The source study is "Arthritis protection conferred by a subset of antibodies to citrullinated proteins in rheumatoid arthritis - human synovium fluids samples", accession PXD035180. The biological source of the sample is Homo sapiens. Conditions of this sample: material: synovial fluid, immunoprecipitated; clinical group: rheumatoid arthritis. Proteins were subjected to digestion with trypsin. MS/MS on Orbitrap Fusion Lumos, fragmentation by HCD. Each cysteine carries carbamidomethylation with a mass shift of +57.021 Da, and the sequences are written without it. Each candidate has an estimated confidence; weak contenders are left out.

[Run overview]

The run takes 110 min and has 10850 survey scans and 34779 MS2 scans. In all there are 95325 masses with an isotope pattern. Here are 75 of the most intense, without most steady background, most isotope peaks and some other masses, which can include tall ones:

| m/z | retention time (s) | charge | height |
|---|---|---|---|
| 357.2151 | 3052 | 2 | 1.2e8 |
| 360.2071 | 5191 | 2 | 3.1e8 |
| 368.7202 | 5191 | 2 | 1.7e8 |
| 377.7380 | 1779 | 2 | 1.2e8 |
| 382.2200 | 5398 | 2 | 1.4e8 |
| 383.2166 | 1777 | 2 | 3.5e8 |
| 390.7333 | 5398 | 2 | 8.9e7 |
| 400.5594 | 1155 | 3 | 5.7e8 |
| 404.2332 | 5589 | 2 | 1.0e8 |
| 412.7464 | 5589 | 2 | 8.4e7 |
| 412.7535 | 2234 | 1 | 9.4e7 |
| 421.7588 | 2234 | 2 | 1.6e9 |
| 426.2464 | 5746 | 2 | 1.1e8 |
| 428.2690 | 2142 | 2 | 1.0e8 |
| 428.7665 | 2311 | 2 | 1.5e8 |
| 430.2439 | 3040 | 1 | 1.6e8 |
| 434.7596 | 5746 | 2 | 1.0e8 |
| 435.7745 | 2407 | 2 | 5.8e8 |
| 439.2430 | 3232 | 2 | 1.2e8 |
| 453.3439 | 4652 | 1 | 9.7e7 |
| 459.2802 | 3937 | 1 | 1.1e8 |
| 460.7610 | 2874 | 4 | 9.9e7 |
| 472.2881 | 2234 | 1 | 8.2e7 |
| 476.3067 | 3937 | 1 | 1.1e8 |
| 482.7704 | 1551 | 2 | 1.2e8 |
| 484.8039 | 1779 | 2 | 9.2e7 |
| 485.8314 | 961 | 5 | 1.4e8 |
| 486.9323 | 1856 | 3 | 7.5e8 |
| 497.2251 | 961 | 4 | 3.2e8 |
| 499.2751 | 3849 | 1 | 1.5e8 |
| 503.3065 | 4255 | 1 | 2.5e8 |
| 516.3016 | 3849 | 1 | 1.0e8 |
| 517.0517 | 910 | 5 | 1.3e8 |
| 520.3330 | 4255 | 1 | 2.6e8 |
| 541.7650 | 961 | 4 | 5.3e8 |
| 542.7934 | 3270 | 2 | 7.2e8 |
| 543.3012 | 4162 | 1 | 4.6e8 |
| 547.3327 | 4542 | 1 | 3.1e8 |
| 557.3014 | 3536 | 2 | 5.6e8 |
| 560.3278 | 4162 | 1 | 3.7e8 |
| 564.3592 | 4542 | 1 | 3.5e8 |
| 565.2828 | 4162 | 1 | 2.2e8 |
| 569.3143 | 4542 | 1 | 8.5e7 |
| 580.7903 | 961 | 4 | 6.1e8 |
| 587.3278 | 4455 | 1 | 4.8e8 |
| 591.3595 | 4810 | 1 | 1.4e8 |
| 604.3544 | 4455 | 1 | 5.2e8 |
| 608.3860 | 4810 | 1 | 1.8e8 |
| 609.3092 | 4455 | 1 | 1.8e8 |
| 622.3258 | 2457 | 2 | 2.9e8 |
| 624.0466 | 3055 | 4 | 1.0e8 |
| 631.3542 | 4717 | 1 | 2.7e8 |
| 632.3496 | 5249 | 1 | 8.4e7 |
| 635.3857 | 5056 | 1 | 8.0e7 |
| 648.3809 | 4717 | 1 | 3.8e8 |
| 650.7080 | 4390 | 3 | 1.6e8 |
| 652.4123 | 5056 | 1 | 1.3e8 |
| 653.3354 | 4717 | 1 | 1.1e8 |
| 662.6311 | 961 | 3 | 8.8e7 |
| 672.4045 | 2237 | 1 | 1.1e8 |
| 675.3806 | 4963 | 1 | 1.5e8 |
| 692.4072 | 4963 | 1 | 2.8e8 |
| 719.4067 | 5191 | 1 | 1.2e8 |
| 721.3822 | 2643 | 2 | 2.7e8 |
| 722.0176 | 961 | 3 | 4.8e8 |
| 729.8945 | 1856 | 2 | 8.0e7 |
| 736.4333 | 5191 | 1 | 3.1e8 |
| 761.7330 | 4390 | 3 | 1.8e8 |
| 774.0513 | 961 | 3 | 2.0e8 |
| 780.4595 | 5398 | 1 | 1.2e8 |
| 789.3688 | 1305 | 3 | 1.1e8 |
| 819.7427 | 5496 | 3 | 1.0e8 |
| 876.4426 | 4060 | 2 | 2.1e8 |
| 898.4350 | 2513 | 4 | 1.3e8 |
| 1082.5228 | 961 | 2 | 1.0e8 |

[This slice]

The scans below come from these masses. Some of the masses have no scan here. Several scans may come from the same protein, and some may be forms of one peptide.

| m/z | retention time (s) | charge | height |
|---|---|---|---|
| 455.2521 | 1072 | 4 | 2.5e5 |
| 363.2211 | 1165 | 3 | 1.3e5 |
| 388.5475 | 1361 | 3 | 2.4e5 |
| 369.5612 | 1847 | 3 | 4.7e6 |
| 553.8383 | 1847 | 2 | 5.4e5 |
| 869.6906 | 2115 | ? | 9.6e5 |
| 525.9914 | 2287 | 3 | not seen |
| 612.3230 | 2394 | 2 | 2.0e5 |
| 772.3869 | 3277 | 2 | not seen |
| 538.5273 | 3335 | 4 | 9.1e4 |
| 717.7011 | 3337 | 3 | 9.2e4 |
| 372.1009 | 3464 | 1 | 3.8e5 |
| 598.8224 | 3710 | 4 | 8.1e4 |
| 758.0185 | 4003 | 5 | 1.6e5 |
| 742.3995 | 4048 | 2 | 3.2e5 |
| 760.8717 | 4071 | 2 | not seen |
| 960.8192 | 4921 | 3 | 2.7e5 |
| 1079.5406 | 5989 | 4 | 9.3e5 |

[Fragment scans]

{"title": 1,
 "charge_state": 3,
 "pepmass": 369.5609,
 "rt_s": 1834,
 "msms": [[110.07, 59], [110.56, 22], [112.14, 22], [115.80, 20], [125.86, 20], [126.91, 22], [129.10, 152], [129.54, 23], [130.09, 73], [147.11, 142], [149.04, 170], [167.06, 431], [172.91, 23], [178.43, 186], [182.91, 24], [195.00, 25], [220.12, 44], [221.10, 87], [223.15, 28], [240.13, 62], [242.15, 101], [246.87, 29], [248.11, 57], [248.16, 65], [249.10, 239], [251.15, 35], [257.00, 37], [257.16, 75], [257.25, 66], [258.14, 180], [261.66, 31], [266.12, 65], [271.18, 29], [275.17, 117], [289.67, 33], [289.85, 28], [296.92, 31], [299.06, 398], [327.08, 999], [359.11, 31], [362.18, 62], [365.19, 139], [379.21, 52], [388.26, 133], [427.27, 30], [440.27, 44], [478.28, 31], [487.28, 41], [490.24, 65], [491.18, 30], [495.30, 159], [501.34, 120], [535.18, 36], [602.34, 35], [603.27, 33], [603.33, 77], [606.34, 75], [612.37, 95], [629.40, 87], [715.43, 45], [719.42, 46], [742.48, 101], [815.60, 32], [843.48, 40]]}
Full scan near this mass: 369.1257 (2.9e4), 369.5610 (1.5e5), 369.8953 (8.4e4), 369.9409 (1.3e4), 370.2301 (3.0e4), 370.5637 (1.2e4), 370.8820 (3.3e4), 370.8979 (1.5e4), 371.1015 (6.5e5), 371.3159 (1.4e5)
Putative peptide: VQHIQLLQK, probability 99%
Peak assignments:
110.07  Imm-H
129.10  y1-H2O
130.09  y1-NH3
147.11  y1
257.16  y2-H2O
258.14  y2-NH3
275.17  y2
365.19  b3
379.21  int. QHI
388.26  y3
440.27  y7²⁺
478.28  b4
501.34  y4
606.34  b5
612.37  y5-NH3
629.40  y5
719.42  b6
742.48  y6

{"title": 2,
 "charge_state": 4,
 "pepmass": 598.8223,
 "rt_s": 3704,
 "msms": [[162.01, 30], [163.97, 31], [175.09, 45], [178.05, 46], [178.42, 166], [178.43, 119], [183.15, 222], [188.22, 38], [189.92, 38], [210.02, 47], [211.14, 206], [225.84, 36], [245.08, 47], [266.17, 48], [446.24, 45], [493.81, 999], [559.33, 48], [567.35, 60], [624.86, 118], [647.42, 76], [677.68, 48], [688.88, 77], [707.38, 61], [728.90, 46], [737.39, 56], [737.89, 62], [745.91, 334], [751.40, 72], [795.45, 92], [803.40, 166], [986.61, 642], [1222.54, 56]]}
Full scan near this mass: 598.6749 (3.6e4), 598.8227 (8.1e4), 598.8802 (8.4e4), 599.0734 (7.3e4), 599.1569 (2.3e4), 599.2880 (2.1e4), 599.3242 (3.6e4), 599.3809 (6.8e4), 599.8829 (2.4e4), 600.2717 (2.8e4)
Putative peptide: M[Oxidation]KGLIDEVNQDFTNRINKLK, probability 90%
Peak assignments:
245.08  int. DE
446.24  b4
493.81  y8²⁺
559.33  b5
567.35  y9²⁺
624.86  y10²⁺
688.88  y11²⁺
737.39  y12-NH3²⁺
737.89  y12-NH3²⁺ M+1
745.91  y12²⁺
795.45  y13²⁺
803.40  b7
986.61  y8

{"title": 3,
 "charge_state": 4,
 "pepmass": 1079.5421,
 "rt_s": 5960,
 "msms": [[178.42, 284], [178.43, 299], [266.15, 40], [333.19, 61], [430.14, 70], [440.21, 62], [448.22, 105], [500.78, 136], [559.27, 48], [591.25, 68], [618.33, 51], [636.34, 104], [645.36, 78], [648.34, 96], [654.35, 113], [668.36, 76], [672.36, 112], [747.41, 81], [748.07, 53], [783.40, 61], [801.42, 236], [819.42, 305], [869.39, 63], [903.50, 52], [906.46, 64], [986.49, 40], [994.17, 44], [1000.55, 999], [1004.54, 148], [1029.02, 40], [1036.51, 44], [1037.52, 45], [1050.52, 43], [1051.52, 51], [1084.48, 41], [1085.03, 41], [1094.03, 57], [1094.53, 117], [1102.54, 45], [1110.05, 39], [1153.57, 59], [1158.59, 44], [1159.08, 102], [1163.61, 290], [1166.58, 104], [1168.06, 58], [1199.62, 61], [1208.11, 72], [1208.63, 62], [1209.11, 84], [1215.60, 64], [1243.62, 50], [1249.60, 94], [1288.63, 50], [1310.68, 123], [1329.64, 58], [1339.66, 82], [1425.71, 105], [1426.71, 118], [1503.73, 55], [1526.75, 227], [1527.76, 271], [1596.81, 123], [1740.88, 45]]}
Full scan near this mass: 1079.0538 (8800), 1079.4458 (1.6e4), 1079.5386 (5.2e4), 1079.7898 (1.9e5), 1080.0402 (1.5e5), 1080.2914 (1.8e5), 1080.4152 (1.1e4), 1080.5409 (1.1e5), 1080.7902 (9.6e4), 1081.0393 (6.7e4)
Putative peptide: SSPSVTLFPPSSEELETNKATLVCTITDFYPGVVTVDWK, probability 90%
Peak assignments:
333.19  y2
440.21  b5-H2O
448.22  y3
500.78  y9²⁺
559.27  b6
645.36  int. PSVTLF
648.34  y5
654.35  b7-H2O
672.36  b7
747.41  y6
801.42  b8-H2O
819.42  b8
903.50  y8
1000.55  y9
1051.52  b20²⁺
1158.59  b22²⁺
1163.61  y10
1199.62  b23-NH3²⁺
1208.11  b23²⁺
1310.68  y11
1329.64  b25-H2O²⁺
1425.71  y12
1426.71  y12 M+1
1526.75  y13
1527.76  y13 M+1
1740.88  y15

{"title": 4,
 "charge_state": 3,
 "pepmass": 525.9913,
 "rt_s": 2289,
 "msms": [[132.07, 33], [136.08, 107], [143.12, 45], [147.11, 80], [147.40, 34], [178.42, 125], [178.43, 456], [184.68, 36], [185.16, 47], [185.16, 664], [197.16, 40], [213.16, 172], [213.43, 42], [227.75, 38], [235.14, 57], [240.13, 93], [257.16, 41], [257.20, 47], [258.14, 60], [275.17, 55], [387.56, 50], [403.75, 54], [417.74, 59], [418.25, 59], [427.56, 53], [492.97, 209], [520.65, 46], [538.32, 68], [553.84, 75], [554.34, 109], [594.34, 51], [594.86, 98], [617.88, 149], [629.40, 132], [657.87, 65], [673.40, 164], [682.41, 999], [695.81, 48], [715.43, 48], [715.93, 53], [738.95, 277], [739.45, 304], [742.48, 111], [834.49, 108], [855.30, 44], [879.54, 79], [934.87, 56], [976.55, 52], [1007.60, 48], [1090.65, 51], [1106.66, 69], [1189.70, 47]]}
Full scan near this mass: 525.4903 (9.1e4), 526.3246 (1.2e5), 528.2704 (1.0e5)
Against scan 1, this peptide measures about 469.29 Da heavier. Shared peaks include scan 1's y1, y2, y5 and y6. Shifted by that mass: that scan's b3 to 834.49 (b7 here).
Putative peptide: VIEKVQHIQLLQK, probability 99%
Peak assignments:
147.11  y1
185.16  a2
213.16  b2
257.16  y2-H2O
258.14  y2-NH3
275.17  y2
492.97  y12³⁺
538.32  b9²⁺
553.84  y9²⁺
594.86  b10²⁺
617.88  y10²⁺
629.40  y5
673.40  y11-H2O²⁺
682.41  y11²⁺
715.43  b12²⁺
715.93  b12²⁺ M+1
738.95  y12²⁺
739.45  y12²⁺ M+1
742.48  y6
834.49  b7
879.54  y7
1007.60  y8
1106.66  y9

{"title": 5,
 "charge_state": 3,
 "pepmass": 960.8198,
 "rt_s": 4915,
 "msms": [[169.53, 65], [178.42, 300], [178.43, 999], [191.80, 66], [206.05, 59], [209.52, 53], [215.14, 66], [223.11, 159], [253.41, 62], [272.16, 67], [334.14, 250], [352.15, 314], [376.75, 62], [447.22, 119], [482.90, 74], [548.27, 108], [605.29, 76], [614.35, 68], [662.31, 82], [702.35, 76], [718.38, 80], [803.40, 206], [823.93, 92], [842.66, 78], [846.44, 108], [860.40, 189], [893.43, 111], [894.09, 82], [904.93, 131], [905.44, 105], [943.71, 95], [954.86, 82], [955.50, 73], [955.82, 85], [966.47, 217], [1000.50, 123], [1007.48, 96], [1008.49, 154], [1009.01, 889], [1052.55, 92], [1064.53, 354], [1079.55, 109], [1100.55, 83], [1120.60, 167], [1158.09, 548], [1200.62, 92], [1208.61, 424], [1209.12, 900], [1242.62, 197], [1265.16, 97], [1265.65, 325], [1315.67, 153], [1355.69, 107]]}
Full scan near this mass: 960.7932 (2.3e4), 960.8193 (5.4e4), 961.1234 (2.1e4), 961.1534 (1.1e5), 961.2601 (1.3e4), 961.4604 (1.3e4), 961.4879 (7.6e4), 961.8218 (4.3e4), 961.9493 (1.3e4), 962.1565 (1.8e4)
Putative peptide: SYTITGLQPGTDYKIYLYTLNDNAR, probability 99%
Peak assignments:
215.14  int. TI
223.11  a2
272.16  int. ITG
334.14  b3-H2O
352.15  b3
447.22  b4-H2O
548.27  b5-H2O
605.29  b6-H2O
662.31  int. PGTDYK
702.35  y6
718.38  b7-H2O
803.40  y7
823.93  y13²⁺
846.44  b8-H2O
966.47  y8
1000.50  b10-H2O
1009.01  y17²⁺
1064.53  y18-NH3²⁺
1079.55  y9
1158.09  y20²⁺
1208.61  y21²⁺
1209.12  y21²⁺ M+1
1242.62  y10
1265.16  y22²⁺
1315.67  y23²⁺
1355.69  y11

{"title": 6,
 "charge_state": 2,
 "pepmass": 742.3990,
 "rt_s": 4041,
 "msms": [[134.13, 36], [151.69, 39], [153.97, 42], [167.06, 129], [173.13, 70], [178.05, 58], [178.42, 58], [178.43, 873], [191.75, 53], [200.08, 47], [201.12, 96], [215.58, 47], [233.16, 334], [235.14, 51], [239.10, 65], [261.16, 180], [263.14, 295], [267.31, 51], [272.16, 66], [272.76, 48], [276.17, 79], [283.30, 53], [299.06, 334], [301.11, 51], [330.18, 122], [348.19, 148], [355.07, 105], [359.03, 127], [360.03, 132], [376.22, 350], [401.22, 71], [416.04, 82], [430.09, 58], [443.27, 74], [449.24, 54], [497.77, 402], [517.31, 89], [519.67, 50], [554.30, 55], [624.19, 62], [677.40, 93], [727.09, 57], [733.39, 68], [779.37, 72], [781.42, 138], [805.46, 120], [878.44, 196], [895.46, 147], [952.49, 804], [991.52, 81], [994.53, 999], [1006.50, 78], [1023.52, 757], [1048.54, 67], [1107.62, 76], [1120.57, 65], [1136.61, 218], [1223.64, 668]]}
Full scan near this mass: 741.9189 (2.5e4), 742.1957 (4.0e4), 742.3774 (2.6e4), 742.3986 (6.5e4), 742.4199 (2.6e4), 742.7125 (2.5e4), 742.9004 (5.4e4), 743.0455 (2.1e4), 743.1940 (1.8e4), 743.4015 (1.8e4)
Putative peptide: FLSLAGNTYQLTR, probability 99%
Peak assignments:
173.13  int. LS-CO
201.12  int. LS
233.16  a2
261.16  b2
272.16  int. SLA
276.17  y2
330.18  b3-H2O
348.19  b3
443.27  b4-H2O
517.31  y4
733.39  prec-H2O²⁺
781.42  y6
878.44  y7-NH3
895.46  y7
952.49  y8
1006.50  y9-NH3
1023.52  y9
1136.61  y10
1223.64  y11

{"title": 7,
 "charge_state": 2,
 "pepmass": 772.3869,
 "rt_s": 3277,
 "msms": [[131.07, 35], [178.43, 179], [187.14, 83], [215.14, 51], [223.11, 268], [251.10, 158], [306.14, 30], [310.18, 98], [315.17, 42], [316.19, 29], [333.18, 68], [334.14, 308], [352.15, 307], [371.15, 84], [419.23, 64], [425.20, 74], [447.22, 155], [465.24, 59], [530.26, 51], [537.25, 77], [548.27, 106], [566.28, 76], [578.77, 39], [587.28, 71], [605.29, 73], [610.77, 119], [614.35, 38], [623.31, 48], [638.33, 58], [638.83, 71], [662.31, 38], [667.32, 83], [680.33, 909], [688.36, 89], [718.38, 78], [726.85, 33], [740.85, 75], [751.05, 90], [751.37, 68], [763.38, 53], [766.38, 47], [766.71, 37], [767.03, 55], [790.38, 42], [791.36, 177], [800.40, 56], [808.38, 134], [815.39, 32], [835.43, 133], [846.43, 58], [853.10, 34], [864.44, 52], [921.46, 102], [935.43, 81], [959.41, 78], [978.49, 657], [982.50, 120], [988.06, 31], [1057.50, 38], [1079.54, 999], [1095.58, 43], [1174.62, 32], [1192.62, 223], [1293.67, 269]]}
Putative peptide: SYTITGLQPGTDYK, probability 99%
Peak assignments:
187.14  int. TI-CO
215.14  int. TI
223.11  a2
251.10  b2
310.18  y2
316.19  int. TIT
334.14  b3-H2O
352.15  b3
371.15  int. PGTD
425.20  y3
447.22  b4-H2O
465.24  b4
548.27  b5-H2O
566.28  b5
605.29  b6-H2O
623.31  b6
638.33  y12-H2O²⁺
638.83  y12-H2O²⁺ M+1
662.31  y6-H2O
680.33  y6
718.38  b7-H2O
763.38  prec-H2O²⁺
790.38  y7-H2O
791.36  y7-NH3
808.38  y7
846.43  b8-H2O
864.44  b8
921.46  y8
978.49  y9
1079.54  y10
1192.62  y11
1293.67  y12

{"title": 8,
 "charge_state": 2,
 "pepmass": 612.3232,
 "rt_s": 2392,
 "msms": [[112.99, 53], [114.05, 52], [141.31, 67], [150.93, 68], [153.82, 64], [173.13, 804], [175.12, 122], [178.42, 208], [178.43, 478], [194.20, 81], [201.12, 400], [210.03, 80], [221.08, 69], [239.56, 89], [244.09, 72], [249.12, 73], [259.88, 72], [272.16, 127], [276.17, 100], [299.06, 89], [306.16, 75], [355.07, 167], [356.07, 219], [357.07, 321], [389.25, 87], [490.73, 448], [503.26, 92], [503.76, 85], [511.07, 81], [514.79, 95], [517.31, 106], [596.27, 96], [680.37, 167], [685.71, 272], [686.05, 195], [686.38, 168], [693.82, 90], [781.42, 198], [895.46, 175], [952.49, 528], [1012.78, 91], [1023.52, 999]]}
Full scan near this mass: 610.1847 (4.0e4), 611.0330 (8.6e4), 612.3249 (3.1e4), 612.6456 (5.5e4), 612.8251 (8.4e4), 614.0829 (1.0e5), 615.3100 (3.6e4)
Compared with scan 6, this peptide measures about 260.15 Da lighter. Shared peaks include that scan's y2, y4, y6, y7, y8 and y9.
Putative peptide: SLAGNTYQLTR, probability 99%
Peak assignments:
173.13  a2
175.12  y1
201.12  b2
272.16  b3
276.17  y2
389.25  y3
503.26  y9-H2O²⁺
503.76  y9-NH3²⁺
517.31  y4
680.37  y5
781.42  y6
895.46  y7
952.49  y8
1023.52  y9

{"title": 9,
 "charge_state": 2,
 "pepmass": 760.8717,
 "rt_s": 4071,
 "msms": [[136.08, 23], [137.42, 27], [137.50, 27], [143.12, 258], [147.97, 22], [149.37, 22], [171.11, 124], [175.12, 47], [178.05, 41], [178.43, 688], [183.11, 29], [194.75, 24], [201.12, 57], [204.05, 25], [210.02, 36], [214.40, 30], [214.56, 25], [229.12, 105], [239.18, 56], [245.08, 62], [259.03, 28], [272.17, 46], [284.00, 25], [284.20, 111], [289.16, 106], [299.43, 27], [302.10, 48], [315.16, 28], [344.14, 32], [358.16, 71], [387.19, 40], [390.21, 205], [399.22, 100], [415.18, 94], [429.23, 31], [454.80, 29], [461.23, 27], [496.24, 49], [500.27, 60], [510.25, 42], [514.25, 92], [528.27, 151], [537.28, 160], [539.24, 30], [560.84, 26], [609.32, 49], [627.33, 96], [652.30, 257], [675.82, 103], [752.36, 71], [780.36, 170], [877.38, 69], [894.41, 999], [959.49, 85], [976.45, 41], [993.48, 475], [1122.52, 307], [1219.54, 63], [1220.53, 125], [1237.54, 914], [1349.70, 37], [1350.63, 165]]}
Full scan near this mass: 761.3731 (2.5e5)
Putative peptide: GLIDEVNQDFTNR, probability 99%
Peak assignments:
143.12  a2
171.11  b2
175.12  y1
201.12  int. ID-CO
229.12  int. ID
245.08  int. DE
284.20  b3
289.16  y2
344.14  int. DEV
358.16  int. IDE
390.21  y3
399.22  b4
500.27  a5
510.25  b5-H2O
528.27  b5
537.28  y4
609.32  b6-H2O
627.33  b6
652.30  y5
675.82  y11²⁺
752.36  prec-NH3²⁺
780.36  y6
877.38  y7-NH3
894.41  y7
976.45  y8-NH3
993.48  y8
1122.52  y9
1219.54  y10-H2O
1220.53  y10-NH3
1237.54  y10
1350.63  y11

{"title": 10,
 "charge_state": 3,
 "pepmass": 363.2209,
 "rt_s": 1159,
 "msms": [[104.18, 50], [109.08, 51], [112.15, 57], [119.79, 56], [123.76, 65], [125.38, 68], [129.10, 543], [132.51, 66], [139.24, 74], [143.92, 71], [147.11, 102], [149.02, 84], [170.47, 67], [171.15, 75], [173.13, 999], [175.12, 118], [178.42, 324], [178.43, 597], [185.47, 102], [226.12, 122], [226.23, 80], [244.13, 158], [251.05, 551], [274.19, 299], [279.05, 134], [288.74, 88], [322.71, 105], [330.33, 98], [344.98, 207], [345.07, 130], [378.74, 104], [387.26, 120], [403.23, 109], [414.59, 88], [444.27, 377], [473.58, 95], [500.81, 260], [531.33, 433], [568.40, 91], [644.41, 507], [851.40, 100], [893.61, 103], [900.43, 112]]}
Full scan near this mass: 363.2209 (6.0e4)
Putative peptide: SLDKLKEVR, probability 99%
Peak assignments:
173.13  a2
175.12  y1
274.19  y2
322.71  y5²⁺
403.23  y3
444.27  y7²⁺
500.81  y8²⁺
531.33  y4
644.41  y5

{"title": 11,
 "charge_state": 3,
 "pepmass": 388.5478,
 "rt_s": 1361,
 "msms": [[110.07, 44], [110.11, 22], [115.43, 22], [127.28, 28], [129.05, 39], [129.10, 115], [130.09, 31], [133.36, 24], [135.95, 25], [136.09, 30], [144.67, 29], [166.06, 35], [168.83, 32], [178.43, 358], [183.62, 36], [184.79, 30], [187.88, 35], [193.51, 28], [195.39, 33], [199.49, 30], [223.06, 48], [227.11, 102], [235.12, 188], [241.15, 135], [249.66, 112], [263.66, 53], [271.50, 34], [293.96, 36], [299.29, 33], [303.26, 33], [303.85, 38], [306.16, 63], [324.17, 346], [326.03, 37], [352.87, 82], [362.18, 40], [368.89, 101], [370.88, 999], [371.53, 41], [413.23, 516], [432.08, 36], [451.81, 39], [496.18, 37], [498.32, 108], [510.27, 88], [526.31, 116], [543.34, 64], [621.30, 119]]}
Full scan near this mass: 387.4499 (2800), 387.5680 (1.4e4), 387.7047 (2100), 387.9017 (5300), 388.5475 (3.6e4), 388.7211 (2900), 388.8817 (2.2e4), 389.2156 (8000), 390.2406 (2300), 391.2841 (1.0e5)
Putative peptide: ARANLQSVPHA, probability 99%
Peak assignments:
110.07  Imm-H
227.11  y2
263.66  b5²⁺
306.16  y3-H2O
324.17  y3
413.23  b4
498.32  a5
510.27  y5
526.31  b5
621.30  y6-NH3

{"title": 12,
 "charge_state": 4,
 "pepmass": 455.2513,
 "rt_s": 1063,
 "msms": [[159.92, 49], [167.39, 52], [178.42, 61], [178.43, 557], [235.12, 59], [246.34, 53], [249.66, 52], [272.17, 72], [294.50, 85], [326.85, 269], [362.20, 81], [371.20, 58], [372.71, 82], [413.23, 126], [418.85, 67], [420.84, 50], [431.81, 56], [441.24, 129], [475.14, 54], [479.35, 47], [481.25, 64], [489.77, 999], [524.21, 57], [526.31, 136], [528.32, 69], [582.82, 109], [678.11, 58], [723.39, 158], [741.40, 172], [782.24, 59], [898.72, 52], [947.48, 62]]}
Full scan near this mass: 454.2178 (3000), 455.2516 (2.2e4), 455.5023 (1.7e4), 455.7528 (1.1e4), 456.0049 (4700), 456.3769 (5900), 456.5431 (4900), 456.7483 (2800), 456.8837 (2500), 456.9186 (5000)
Putative peptide: ARANLQSVPHASASRPR, probability 99%
Peak assignments:
235.12  int. PH
272.17  y2
294.50  y8³⁺
326.85  y9³⁺
362.20  b7-H2O²⁺
371.20  b7²⁺
372.71  y7²⁺
413.23  b4
441.24  y8²⁺
481.25  y9-NH3²⁺
489.77  y9²⁺
526.31  b5
582.82  y11²⁺
723.39  b7-H2O
741.40  b7

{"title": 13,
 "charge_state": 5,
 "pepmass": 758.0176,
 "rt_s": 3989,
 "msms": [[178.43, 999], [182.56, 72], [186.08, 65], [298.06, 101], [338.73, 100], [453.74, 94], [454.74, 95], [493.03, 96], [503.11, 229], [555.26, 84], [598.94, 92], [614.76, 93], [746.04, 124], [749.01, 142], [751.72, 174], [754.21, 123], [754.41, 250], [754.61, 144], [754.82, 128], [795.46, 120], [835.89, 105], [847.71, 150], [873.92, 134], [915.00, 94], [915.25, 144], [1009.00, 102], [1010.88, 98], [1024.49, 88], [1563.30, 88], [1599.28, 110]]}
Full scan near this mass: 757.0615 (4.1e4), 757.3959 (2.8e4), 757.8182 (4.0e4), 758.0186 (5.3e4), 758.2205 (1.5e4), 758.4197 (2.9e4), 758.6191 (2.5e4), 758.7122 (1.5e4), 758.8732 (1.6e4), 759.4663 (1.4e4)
Putative peptide: no reliable match

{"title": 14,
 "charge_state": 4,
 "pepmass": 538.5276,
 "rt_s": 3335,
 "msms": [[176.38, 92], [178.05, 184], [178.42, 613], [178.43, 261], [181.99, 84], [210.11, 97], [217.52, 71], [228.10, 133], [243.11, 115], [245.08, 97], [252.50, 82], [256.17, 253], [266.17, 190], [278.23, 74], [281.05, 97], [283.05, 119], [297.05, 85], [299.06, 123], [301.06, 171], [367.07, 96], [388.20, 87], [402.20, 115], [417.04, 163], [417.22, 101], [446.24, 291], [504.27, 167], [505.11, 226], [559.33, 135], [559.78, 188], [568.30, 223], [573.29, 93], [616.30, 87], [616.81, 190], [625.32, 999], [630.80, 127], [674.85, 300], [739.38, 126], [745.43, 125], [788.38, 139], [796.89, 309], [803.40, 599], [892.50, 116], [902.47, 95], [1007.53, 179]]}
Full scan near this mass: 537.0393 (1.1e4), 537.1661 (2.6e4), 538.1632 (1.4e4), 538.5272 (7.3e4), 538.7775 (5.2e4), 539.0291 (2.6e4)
Against scan 2, this peptide measures about 241.18 Da lighter. Recurring here: that scan's b4, b5 and b7. Shifted by that mass, divided by the ion's charge: scan 2's y8 to 745.43 (y6 here), y10²⁺ to 504.27 (y8²⁺ here), y11²⁺ to 568.30 (y9²⁺ here), y12²⁺ to 625.32 (y10²⁺ here), y13²⁺ to 674.85 (y11²⁺ here).
Putative peptide: M[Oxidation]KGLIDEVNQDFTNRINK, probability 99%
Peak assignments:
243.11  int. NQ
245.08  int. DE
402.20  b7²⁺
417.22  y10³⁺
446.24  b4
504.27  y8²⁺
559.33  b5
559.78  y9-NH3²⁺
568.30  y9²⁺
616.81  y10-NH3²⁺
625.32  y10²⁺
674.85  y11²⁺
739.38  y12²⁺
745.43  y6
788.38  y13-NH3²⁺
796.89  y13²⁺
803.40  b7
892.50  y7
902.47  b8
1007.53  y8

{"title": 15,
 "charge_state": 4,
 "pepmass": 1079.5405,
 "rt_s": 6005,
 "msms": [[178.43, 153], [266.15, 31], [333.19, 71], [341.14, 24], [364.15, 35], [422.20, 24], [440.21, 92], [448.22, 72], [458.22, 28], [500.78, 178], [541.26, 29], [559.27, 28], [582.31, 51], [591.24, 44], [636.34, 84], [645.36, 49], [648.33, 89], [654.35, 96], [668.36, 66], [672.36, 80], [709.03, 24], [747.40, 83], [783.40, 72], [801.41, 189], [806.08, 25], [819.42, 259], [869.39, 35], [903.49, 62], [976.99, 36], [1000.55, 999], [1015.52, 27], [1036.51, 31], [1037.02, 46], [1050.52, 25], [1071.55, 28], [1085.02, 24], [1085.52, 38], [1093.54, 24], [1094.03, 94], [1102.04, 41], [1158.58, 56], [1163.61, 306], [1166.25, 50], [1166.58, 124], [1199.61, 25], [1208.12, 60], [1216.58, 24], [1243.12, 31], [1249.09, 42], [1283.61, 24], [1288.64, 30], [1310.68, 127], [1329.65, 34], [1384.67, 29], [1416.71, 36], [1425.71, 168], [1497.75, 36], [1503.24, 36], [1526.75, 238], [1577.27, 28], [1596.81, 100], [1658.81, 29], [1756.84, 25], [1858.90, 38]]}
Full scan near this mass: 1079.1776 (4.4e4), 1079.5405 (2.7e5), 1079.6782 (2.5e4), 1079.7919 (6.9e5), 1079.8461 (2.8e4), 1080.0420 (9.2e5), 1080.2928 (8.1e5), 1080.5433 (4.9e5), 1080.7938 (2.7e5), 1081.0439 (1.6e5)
The same precursor as scan 3. Recurring here: that scan's y6, y8, y9, y9²⁺, y10, y11, y12 and y13.
Putative peptide: SSPSVTLFPPSSEELETNKATLVCTITDFYPGVVTVDWK, probability 90%
Peak assignments:
333.19  y2
341.14  b4-H2O
364.15  int. TDF
440.21  b5-H2O
448.22  y3
458.22  b5
500.78  y9²⁺
541.26  b6-H2O
559.27  b6
582.31  y10²⁺
645.36  int. PSVTLF
648.33  y5
654.35  b7-H2O
672.36  b7
747.40  y6
801.41  b8-H2O
819.42  b8
903.49  y8
1000.55  y9
1102.04  b21²⁺
1158.58  b22²⁺
1163.61  y10
1166.25  y31³⁺
1166.58  y31³⁺ M+1
1199.61  b23-NH3²⁺
1208.12  b23²⁺
1310.68  y11
1329.65  b25-H2O²⁺
1425.71  y12
1503.24  b28²⁺
1526.75  y13

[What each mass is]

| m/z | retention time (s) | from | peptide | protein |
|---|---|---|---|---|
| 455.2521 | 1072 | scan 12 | ARANLQSVPHASASRPR | APOL1 |
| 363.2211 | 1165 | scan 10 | SLDKLKEVR | APOL1 |
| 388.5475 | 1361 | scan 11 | ARANLQSVPHA | APOL1 |
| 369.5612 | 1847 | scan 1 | VQHIQLLQK | FGA |
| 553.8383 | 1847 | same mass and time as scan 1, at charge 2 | VQHIQLLQK | FGA |
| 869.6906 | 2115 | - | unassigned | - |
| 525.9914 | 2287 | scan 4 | VIEKVQHIQLLQK | FGA |
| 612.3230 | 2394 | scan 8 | SLAGNTYQLTR | APOL1 |
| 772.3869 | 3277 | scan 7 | SYTITGLQPGTDYK | FN1 |
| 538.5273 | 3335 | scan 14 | M[Oxidation]KGLIDEVNQDFTNRINK | FGA |
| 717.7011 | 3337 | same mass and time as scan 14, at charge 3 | M[Oxidation]KGLIDEVNQDFTNRINK | FGA |
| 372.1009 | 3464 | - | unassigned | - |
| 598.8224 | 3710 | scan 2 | M[Oxidation]KGLIDEVNQDFTNRINKLK | FGA |
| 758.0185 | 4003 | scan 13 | unassigned | - |
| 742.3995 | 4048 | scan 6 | FLSLAGNTYQLTR | APOL1 |
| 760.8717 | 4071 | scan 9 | GLIDEVNQDFTNR | FGA |
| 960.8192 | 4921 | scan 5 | SYTITGLQPGTDYKIYLYTLNDNAR | FN1 |
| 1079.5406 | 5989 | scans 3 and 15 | SSPSVTLFPPSSEELETNKATLVCTITDFYPGVVTVDWK | - |

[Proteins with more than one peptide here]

- Scans 1, 2, 4, 9 and 14: 5 peptides of Fibrinogen alpha chain (FGA, P02671). These scans cover residues 70-89 and 145-157 of its 866 residues.
- Scans 5 and 7: 2 peptides of Fibronectin (FN1, P02751). These scans cover residues 1958-1982 of its 2477 residues.
- Scans 6, 8, 10, 11 and 12: 5 peptides of Apolipoprotein L1 (APOL1, O14791). These scans cover residues 247-255, 265-277 and 289-305 of its 398 residues.